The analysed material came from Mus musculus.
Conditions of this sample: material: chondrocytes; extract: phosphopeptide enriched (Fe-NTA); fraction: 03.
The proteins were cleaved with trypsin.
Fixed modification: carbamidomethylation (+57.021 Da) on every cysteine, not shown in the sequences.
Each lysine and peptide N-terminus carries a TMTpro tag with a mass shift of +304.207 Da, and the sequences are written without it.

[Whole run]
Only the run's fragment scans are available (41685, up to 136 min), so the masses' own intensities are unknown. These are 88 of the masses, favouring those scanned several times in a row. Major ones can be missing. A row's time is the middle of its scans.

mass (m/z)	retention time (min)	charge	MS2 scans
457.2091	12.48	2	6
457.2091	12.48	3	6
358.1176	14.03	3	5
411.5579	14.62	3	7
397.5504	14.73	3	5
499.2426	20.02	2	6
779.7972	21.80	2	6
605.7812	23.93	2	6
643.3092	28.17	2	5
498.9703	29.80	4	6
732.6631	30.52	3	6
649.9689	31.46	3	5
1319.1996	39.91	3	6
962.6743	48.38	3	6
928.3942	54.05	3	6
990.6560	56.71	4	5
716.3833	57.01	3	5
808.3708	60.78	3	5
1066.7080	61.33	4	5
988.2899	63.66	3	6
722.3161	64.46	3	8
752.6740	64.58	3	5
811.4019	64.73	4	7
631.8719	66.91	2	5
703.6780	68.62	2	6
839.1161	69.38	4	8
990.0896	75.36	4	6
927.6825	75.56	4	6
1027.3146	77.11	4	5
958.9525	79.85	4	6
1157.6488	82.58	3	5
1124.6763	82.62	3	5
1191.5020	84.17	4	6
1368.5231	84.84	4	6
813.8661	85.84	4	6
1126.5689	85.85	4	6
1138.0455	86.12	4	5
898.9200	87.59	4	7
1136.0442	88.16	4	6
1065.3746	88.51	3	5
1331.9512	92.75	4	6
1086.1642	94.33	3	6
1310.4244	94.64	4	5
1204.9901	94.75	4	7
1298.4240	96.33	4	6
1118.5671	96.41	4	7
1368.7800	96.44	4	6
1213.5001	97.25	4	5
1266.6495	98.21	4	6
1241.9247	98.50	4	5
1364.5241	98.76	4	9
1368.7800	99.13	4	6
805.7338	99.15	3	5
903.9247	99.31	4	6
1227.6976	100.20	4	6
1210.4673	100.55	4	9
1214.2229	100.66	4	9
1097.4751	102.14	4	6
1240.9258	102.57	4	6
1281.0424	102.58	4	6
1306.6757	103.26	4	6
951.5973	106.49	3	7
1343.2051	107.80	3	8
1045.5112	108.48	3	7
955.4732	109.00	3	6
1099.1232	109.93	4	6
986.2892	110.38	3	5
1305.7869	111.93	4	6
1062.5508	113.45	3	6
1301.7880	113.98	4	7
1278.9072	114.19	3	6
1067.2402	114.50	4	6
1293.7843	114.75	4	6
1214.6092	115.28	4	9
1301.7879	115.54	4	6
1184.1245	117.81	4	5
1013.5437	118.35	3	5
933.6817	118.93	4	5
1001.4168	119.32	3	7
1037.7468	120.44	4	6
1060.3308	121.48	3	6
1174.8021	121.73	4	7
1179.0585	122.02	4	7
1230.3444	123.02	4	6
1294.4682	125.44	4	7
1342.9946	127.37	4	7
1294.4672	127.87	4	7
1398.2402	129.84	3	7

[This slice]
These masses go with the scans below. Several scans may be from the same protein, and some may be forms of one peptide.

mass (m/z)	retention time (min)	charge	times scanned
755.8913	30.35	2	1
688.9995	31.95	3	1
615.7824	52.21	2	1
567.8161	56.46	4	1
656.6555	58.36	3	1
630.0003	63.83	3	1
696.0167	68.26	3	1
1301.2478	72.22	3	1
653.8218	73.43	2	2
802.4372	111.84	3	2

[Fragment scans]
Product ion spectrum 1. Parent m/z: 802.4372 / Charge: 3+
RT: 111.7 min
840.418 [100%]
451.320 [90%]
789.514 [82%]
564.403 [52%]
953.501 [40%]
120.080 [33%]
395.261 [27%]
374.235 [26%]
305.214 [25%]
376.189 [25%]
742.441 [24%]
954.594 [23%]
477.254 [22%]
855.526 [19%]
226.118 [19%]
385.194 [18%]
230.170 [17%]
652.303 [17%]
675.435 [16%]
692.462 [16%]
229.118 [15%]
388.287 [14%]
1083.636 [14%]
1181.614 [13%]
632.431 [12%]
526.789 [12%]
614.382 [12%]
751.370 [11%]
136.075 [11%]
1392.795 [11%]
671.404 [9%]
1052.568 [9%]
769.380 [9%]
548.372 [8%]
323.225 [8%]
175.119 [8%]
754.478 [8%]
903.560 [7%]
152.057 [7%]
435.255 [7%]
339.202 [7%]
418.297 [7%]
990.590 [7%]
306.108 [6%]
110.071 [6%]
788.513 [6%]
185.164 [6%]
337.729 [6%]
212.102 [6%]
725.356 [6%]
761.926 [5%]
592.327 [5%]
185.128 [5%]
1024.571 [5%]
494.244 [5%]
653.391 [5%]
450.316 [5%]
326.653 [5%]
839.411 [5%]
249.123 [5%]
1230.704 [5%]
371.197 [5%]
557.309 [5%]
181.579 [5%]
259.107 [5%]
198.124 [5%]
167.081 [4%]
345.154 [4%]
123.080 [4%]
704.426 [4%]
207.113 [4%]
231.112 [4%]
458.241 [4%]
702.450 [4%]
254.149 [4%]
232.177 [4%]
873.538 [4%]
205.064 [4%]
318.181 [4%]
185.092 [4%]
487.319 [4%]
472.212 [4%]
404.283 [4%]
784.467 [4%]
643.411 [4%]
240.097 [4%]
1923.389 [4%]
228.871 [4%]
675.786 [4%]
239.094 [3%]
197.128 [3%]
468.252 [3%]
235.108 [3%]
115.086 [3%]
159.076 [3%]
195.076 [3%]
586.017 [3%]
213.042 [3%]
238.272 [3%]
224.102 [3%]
Peak labels: 451.320 [y1]; 564.403 [y2]; 692.462 [y3]; 789.514 [y4]; 395.261 [y4^2]; 903.560 [y5]; 990.590 [y6]; 472.212 [b1]; 769.380 [b4]; 840.418 [b5]; 953.501 [b6]; 1052.568 [b7]; 1181.614 [b8]; 675.435 [y3-17]; 652.303 [b3-18]; 671.404 [b4-98]; 751.370 [b4-18]; 742.441 [b5-98]; 855.526 [b6-98]; 954.594 [b7-98]; 1083.636 [b8-98]; 1230.704 [b9-98]; 1024.571 [a7]; 185.128 [internal AL]; 198.124 [internal PQ-28]; 207.113 [internal FS-28]; 212.102 [internal NP]; 226.118 [internal PQ]; 229.118 [internal VE]; 235.108 [internal FS]; 339.202 [internal PQL]; 376.189 [internal VEF]; 120.080 [immonium F]; 305.214 [intact tag]
Top hit: S[Phospho]PTVALVEFSSNPQLK - near certain, 99%
From: LIM and calponin homology domains-containing protein 1 (Limch1, Q3UH68)

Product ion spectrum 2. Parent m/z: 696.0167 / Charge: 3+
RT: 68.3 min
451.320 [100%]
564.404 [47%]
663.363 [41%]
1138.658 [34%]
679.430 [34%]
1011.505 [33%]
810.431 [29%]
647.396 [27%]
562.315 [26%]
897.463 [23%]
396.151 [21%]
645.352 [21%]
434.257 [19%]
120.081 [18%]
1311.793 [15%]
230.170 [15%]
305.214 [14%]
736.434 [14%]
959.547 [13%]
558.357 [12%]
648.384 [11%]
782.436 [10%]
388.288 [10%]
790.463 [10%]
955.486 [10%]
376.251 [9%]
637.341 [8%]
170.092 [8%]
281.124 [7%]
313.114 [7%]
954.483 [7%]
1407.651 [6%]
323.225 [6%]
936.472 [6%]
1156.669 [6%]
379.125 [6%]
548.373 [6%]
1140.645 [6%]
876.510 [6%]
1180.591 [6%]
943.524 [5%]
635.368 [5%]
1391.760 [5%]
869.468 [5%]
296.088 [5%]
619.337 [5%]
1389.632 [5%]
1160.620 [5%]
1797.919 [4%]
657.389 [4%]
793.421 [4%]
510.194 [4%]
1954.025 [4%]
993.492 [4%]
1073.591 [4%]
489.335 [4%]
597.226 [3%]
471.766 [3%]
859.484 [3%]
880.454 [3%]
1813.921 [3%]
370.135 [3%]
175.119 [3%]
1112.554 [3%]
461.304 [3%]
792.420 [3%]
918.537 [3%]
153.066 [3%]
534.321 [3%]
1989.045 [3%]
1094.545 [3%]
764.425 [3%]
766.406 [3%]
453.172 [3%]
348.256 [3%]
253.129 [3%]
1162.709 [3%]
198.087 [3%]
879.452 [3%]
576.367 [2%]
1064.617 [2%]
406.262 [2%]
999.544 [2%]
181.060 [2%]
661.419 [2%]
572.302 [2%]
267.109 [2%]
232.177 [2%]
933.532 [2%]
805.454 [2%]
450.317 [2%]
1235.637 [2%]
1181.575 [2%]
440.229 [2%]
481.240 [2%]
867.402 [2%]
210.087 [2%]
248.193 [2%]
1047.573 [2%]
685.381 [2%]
Peak labels: 451.320 [y1]; 564.404 [y2]; 679.430 [y3]; 434.257 [b1]; 562.315 [b2]; 663.363 [b3]; 810.431 [b4]; 897.463 [b5]; 954.483 [b6]; 1011.505 [b7]; 1112.554 [b8]; 661.419 [y3-18]; 790.463 [y4-17]; 876.510 [y5-98]; 645.352 [b3-18]; 792.420 [b4-18]; 879.452 [b5-18]; 936.472 [b6-18]; 993.492 [b7-18]; 1094.545 [b8-18]; 1181.575 [b9-98]; 406.262 [a1]; 534.321 [a2]; 635.368 [a3]; 782.436 [a4]; 869.468 [a5]; 120.081 [immonium F]; 305.214 [intact tag]
Top hit: EQTFSGGTS[Phospho]QDIK - near certain, 98%
From: Thyroid hormone receptor-associated protein 3 (Thrap3, Q569Z6)

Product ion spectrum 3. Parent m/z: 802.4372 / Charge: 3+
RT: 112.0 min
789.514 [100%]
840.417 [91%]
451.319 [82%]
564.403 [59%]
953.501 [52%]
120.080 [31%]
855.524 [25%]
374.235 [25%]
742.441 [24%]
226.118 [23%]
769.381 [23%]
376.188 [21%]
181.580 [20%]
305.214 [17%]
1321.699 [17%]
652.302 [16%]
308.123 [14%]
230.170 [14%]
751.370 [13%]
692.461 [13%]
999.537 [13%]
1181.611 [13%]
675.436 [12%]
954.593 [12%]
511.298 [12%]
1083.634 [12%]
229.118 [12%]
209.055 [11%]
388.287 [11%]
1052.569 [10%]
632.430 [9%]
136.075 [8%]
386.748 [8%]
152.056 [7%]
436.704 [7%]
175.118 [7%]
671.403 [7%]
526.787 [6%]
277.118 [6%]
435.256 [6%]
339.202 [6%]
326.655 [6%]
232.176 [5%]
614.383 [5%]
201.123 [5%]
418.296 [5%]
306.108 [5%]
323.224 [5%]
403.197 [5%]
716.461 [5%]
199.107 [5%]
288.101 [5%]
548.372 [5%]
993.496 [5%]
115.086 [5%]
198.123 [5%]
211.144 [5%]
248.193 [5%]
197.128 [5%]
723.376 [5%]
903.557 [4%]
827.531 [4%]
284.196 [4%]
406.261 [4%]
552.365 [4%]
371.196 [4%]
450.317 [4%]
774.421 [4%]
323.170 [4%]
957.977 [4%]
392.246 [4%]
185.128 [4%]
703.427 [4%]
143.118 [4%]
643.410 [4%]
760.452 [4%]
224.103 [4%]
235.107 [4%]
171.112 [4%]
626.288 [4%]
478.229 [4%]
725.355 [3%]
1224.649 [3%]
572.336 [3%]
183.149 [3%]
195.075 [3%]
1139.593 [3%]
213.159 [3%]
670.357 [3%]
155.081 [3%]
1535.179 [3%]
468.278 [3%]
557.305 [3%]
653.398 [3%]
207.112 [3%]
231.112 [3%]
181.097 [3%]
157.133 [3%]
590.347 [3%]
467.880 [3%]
Same precursor as scan 1 and at about the same time. Shared peaks include scan 1's b6, b7, b8, y1, y2, y3, y4 and y5.
Peak labels: 451.319 [y1]; 564.403 [y2]; 692.461 [y3]; 789.514 [y4]; 903.557 [y5]; 769.381 [b4]; 840.417 [b5]; 953.501 [b6]; 1052.569 [b7]; 1181.611 [b8]; 675.436 [y3-17]; 386.748 [y4-17^2]; 572.336 [b3-98]; 652.302 [b3-18]; 671.403 [b4-98]; 751.370 [b4-18]; 742.441 [b5-98]; 855.524 [b6-98]; 954.593 [b7-98]; 1083.634 [b8-98]; 143.118 [internal VA-28]; 157.133 [internal AL-28]; 171.112 [internal VA]; 181.097 [internal PT-18]; 185.128 [internal AL]; 198.123 [internal PQ-28]; 199.107 [internal PT]; 201.123 [internal TV]; 207.112 [internal FS-28]; 213.159 [internal LV]; 226.118 [internal PQ]; 229.118 [internal VE]; 235.107 [internal FS]; 277.118 [internal EF]; 284.196 [internal VAL]; 339.202 [internal PQL]; 376.188 [internal VEF]; 120.080 [immonium F]; 305.214 [intact tag]
Top hit: S[Phospho]PTVALVEFSSNPQLK - very likely, 95%
From: LIM and calponin homology domains-containing protein 1 (Limch1, Q3UH68)

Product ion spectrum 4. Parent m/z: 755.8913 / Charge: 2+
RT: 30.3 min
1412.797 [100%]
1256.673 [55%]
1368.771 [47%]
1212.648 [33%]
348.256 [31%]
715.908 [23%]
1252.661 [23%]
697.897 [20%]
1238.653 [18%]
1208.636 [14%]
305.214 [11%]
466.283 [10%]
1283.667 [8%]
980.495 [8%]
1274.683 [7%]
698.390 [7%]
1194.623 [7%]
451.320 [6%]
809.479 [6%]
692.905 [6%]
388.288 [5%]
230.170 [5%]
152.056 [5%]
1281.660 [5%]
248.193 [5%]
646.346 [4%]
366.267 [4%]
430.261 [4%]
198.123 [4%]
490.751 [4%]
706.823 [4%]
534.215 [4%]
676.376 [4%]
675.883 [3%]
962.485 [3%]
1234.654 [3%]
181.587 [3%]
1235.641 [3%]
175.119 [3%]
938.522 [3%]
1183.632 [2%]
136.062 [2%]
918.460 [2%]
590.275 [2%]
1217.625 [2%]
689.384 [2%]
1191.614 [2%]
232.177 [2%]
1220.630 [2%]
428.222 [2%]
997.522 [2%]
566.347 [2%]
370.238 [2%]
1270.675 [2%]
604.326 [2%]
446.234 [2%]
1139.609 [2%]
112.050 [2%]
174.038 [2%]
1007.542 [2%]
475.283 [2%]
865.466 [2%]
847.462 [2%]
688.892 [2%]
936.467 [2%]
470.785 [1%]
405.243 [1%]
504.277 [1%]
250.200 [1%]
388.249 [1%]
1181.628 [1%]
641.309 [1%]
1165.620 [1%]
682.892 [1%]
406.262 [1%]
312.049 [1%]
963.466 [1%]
Peak labels: 451.320 [y1]; 566.347 [y2]; 809.479 [y4]; 405.243 [y4^2]; 938.522 [y5]; 406.262 [b1]; 1007.542 [y6-98]; 504.277 [y6-98^2]; 475.283 [b2-98]; 604.326 [b3-98]; 847.462 [b5-98]; 962.485 [b6-98]; 305.214 [intact tag]
Top hit: TS[Phospho]ESRDK - very likely, 90%
From: Thyroid hormone receptor-associated protein 3 (Thrap3, Q569Z6)

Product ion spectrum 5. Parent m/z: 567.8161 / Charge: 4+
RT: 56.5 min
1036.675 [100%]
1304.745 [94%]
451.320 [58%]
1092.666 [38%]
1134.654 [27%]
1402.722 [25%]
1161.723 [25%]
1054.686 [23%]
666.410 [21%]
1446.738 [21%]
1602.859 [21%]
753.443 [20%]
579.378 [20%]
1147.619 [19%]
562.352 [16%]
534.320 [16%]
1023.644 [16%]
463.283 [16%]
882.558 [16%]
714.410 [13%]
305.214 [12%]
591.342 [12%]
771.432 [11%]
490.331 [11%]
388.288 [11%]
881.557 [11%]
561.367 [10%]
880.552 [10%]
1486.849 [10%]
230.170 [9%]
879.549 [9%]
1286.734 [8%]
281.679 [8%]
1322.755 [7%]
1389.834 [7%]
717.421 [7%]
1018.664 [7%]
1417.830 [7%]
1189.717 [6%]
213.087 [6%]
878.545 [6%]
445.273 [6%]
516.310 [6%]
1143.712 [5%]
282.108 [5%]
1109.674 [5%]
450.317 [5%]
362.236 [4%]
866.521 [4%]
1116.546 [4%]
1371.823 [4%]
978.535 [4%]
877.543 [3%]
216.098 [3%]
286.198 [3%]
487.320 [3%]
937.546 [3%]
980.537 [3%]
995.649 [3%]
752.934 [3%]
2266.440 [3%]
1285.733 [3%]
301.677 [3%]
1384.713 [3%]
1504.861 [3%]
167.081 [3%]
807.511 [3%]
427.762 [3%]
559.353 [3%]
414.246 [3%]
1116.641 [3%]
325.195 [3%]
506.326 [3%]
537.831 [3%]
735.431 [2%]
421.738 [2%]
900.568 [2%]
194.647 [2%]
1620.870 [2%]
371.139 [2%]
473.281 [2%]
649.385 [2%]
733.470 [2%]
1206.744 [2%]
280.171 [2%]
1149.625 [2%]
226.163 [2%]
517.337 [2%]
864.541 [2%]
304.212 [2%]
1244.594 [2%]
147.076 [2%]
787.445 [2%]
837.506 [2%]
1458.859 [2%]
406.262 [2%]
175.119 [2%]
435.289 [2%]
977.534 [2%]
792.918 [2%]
Peak labels: 451.320 [y1]; 226.163 [y1^2]; 579.378 [y2]; 666.410 [y3]; 753.443 [y4]; 866.521 [y5]; 362.236 [b1]; 463.283 [b2]; 534.320 [b3]; 591.342 [b4]; 1023.644 [b5]; 1402.722 [b8]; 561.367 [y2-18]; 562.352 [y2-17]; 281.679 [y2-17^2]; 649.385 [y3-17]; 325.195 [y3-17^2]; 735.431 [y4-18]; 1147.619 [y8-98]; 445.273 [b2-18]; 516.310 [b3-18]; 1092.666 [b6-98]; 1189.717 [b7-98]; 1304.745 [b8-98]; 1384.713 [b8-18]; 1417.830 [b9-98]; 1504.861 [b10-98]; 752.934 [b10-98^2]; 792.918 [b10-18^2]; 435.289 [a2]; 506.326 [a3]; 995.649 [a5]; 213.087 [internal PD]; 216.098 [internal SQ]; 490.331 [internal GK]; 305.214 [intact tag]
Top hit: GTAGKS[Phospho]PDLSSQK - near certain, 99%
From: 1-phosphatidylinositol 3-phosphate 5-kinase (Pikfyve, Q9Z1T6)

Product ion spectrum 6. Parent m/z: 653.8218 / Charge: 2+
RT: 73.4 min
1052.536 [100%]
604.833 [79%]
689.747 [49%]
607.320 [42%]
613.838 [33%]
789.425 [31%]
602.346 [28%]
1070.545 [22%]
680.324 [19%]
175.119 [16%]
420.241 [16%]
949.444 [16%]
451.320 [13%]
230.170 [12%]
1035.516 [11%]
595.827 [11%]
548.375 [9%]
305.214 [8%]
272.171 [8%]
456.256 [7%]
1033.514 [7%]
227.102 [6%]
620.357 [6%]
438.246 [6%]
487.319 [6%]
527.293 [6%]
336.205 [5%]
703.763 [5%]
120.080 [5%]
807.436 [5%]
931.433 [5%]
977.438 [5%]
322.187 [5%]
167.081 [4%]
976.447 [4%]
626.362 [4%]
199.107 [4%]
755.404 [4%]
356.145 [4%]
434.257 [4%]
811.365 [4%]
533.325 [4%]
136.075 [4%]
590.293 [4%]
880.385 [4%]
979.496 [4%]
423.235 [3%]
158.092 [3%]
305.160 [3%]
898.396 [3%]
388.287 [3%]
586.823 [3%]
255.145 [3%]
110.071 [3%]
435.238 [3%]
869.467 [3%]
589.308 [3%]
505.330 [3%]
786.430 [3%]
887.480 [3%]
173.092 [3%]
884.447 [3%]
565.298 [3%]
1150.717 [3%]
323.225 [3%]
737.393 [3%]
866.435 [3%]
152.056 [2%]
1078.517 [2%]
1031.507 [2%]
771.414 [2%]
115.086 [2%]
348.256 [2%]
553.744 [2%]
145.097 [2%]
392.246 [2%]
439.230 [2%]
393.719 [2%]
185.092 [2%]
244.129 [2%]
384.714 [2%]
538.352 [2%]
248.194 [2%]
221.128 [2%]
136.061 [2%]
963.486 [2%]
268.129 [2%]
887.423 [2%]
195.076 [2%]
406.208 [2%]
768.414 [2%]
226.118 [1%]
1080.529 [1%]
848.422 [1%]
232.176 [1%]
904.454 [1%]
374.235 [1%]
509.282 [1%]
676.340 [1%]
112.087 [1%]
Peak labels: 175.119 [y1]; 322.187 [y2]; 423.235 [y3]; 607.320 [y5]; 420.241 [b1]; 533.325 [b2]; 158.092 [y1-17]; 305.160 [y2-17]; 406.208 [y3-17]; 589.308 [y5-18]; 590.293 [y5-17]; 676.340 [y6-98]; 789.425 [y7-98]; 602.346 [b3-98]; 786.430 [b5-98]; 887.480 [b6-98]; 392.246 [a1]; 505.330 [a2]; 604.833 [prec-98^2]; 112.087 [immonium R-17]; 120.080 [immonium F]; 305.214 [intact tag]
Top hit: DIS[Phospho]PSTFR - near certain, 99%
From: Thyroid hormone receptor-associated protein 3 (Thrap3, Q569Z6)

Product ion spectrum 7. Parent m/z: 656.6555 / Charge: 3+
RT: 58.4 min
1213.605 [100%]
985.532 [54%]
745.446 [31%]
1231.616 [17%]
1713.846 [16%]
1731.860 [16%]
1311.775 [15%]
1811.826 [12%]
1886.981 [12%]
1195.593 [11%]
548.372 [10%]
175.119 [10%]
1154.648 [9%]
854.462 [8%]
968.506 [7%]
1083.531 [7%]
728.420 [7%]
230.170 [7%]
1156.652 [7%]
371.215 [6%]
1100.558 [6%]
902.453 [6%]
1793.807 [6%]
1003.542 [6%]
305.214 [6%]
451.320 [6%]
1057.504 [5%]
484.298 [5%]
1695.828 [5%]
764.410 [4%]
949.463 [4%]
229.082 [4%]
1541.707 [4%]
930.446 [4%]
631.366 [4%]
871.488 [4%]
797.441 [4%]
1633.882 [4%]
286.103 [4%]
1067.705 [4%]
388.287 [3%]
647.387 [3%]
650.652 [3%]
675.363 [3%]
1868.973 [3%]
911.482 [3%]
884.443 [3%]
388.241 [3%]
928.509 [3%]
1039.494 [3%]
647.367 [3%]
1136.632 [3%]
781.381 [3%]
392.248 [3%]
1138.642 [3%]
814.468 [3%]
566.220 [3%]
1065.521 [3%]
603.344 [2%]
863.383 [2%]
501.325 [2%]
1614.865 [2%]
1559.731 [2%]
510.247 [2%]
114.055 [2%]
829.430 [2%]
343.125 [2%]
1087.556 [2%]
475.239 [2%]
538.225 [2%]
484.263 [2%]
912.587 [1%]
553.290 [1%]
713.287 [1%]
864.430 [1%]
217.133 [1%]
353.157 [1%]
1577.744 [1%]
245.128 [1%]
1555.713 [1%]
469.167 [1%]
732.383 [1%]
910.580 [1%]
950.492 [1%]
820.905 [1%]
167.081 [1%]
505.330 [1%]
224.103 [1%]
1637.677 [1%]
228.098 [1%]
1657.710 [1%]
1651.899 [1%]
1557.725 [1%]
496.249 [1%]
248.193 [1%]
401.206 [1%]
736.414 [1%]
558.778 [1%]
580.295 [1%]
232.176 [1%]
Peak labels: 451.320 [y1]; 781.381 [y3]; 949.463 [y5]; 475.239 [y5^2]; 553.290 [y6^2]; 392.248 [b1]; 505.330 [b2]; 863.383 [b4]; 510.247 [b5^2]; 558.778 [b6^2]; 1087.556 [y6-18]; 650.652 [prec-18^3]; 305.214 [intact tag]
Top hit: SLY[Phospho]DRPASY[Phospho]K - very likely, 90%
From: Platelet-derived growth factor receptor alpha (Pdgfra, P26618)

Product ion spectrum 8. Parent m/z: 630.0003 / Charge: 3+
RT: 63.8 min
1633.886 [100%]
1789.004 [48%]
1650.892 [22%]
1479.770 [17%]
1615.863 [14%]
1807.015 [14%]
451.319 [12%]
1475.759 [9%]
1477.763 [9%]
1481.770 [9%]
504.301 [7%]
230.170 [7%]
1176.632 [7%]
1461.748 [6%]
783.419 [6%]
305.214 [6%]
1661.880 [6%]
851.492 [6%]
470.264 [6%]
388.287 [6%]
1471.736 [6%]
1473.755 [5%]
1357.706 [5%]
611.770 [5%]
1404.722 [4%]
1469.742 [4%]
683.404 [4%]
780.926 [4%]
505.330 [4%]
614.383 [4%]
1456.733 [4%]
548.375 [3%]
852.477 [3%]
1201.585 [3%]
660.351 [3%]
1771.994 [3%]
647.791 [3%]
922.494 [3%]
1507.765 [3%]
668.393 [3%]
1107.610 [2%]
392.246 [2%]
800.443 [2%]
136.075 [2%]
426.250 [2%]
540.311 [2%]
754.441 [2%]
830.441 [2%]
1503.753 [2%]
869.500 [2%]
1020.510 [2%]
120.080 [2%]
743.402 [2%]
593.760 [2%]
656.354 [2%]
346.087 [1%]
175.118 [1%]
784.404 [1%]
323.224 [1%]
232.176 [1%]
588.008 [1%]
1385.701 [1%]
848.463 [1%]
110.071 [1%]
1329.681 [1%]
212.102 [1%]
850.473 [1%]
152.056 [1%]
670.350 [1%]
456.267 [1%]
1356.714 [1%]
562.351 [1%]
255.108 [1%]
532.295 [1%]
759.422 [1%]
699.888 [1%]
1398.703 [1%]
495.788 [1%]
Against scan 7, the neutral mass is about 79.97 Da lighter. The peaks in common include scan 7's b1, b2 and y1. Moved by the same mass, divided by the ion's charge: scan 7's b4 to 783.419, b5^2 to 470.264.
Peak labels: 451.319 [y1]; 614.383 [y2]; 392.246 [b1]; 505.330 [b2]; 668.393 [b3]; 783.419 [b4]; 470.264 [b5^2]; 1107.610 [b7]; 683.404 [y3-98]; 754.441 [y4-98]; 851.492 [y5-98]; 426.250 [y5-98^2]; 504.301 [y6-98^2]; 699.888 [y9-98^2]; 922.494 [b5-17]; 1176.632 [b8-98]; 670.350 [b9-98^2]; 136.075 [immonium Y]; 305.214 [intact tag]
Top hit: SLYDRPAS[Phospho]YK - near certain, 99%
From: Platelet-derived growth factor receptor alpha (Pdgfra, P26618)

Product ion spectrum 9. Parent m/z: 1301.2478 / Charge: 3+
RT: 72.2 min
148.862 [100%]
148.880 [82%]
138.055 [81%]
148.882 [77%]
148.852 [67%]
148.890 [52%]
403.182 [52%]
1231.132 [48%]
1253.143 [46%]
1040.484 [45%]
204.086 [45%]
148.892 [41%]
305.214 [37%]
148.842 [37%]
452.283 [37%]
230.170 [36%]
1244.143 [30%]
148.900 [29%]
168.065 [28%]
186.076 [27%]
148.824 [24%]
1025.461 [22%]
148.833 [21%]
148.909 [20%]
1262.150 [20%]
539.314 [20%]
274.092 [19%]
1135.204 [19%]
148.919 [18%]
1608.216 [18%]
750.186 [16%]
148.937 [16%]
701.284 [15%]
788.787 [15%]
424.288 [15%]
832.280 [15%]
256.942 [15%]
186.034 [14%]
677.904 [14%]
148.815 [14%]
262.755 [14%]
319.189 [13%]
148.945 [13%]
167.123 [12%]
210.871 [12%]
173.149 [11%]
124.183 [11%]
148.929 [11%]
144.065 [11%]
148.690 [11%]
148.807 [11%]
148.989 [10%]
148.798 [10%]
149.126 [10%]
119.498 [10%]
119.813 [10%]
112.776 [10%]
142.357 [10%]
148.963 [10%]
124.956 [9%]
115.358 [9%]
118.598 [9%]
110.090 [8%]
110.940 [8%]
Peak labels: 403.182 [y4]; 452.283 [b1]; 539.314 [b2]; 1040.484 [b7]; 424.288 [a1]; 305.214 [intact tag]
Top hit: FSGEEGEIEDDESGTENREEKDS[Phospho]LQPSAE - long shot, 35% / FSGEEGEIEDDES[Phospho]GTENREEKDSLQPSAE - long shot, 15% / FSGEEGEIEDDESGT[Phospho]ENREEKDSLQPSAE - long shot, 10%
From: Thyroid hormone receptor-associated protein 3 (Thrap3, Q569Z6), if the peptide is right

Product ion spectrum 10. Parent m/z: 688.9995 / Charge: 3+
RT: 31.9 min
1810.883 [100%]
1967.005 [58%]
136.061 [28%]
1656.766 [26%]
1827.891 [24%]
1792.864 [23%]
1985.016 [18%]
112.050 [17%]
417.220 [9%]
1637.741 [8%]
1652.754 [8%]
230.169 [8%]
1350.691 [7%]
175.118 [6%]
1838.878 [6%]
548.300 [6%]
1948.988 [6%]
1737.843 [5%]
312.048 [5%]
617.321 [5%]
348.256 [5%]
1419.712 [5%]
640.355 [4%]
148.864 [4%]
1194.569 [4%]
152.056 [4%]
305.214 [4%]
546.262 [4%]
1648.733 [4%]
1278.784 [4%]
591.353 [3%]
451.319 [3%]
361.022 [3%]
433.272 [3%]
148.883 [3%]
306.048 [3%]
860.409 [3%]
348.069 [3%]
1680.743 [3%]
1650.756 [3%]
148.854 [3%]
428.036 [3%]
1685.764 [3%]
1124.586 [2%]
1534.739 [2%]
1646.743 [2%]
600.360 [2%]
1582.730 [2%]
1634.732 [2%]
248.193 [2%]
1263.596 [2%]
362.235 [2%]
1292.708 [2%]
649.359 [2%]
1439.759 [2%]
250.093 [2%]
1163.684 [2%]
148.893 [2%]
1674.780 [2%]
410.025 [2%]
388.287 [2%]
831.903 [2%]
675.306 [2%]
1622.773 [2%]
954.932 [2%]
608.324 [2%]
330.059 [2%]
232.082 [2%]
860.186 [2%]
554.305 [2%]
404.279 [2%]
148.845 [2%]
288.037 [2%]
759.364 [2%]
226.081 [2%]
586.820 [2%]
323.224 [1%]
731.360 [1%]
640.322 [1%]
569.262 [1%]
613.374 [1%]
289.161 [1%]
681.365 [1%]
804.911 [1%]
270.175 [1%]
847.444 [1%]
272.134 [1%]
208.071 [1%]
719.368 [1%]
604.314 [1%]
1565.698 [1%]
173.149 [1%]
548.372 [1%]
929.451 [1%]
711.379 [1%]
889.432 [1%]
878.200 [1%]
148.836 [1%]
Peak labels: 175.118 [y1]; 289.161 [y2]; 417.220 [y4]; 546.262 [y5]; 675.306 [y6]; 554.305 [y7^2]; 1350.691 [y10]; 362.235 [b1]; 433.272 [b2]; 548.300 [b3]; 272.134 [y2-17]; 1419.712 [y11-98]; 1534.739 [y12-98]; 617.321 [b4-98]; 731.360 [b6-98]; 860.409 [b7-98]; 1292.708 [b8-98]; 711.379 [b9-98^2]; 305.214 [intact tag]
Top hit: GADS[Phospho]GGEKEEGANR - near certain, 99%
From: Protein PBDC1 (Pbdc1, Q9D0B6)

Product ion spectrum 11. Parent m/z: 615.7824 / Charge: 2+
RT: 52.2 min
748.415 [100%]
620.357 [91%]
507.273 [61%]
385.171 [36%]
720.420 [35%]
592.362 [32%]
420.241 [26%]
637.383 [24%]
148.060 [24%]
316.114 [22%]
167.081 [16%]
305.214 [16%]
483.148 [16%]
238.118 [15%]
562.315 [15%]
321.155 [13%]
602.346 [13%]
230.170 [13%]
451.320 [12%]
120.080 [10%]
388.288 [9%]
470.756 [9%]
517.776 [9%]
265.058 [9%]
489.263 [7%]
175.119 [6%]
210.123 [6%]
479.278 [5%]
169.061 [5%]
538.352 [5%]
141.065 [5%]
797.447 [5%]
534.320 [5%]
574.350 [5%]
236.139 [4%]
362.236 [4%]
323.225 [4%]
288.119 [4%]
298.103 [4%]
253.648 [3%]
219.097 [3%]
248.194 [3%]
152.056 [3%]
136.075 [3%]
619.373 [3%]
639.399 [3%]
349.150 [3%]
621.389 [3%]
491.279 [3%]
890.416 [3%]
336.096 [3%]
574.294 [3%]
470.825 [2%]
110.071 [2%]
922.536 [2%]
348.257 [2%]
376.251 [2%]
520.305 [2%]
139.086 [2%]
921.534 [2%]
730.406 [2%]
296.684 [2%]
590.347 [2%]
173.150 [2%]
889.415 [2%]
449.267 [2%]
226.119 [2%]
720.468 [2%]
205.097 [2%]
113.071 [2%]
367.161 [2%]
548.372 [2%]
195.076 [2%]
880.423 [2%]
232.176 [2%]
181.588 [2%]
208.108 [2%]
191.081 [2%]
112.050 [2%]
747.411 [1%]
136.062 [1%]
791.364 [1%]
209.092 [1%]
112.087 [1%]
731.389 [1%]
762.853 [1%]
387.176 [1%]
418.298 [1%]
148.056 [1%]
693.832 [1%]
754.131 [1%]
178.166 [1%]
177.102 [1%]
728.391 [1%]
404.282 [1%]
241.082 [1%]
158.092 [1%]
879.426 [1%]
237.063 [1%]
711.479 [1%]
Peak labels: 148.060 [y1]; 219.097 [y2]; 483.148 [y4]; 420.241 [b1]; 507.273 [b2]; 620.357 [b3]; 748.415 [b4]; 288.119 [y3-98]; 385.171 [y4-98]; 489.263 [b2-18]; 602.346 [b3-18]; 730.406 [b4-18]; 731.389 [b4-17]; 479.278 [a2]; 592.362 [a3]; 720.420 [a4]; 226.119 [internal QP]; 237.063 [internal PS[Phospho]-28]; 265.058 [internal PS[Phospho]]; 336.096 [internal PS[Phospho]A]; 305.214 [intact tag]
Top hit: DSLQPS[Phospho]AE - near certain, 99%
From: Thyroid hormone receptor-associated protein 3 (Thrap3, Q569Z6)

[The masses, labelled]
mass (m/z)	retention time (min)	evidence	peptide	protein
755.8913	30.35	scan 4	TS[Phospho]ESRDK	Thrap3
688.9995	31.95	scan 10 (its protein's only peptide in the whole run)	GADS[Phospho]GGEKEEGANR	Pbdc1 (rests on one peptide)
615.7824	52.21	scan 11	DSLQPS[Phospho]AE	Thrap3
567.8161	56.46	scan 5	GTAGKS[Phospho]PDLSSQK	Pikfyve
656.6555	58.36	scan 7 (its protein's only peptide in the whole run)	SLY[Phospho]DRPASY[Phospho]K	Pdgfra (rests on one peptide)
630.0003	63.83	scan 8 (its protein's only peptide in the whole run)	SLYDRPAS[Phospho]YK	Pdgfra (rests on one peptide)
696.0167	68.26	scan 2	EQTFSGGTS[Phospho]QDIK	Thrap3
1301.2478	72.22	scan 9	FSGEEGEIEDDESGTENREEKDS[Phospho]LQPSAE (only a guess)	Thrap3, if the peptide is right
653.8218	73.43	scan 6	DIS[Phospho]PSTFR	Thrap3
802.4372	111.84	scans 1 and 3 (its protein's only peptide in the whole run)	S[Phospho]PTVALVEFSSNPQLK	Limch1 (rests on one peptide)

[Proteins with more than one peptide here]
- Scans 2, 4, 6 and 11: 4 peptides of Thyroid hormone receptor-associated protein 3 (Thrap3, Q569Z6). These scans cover residues 203-215, 538-544, 677-684 and 944-951 of its 951 residues. Scan 9 may belong here too.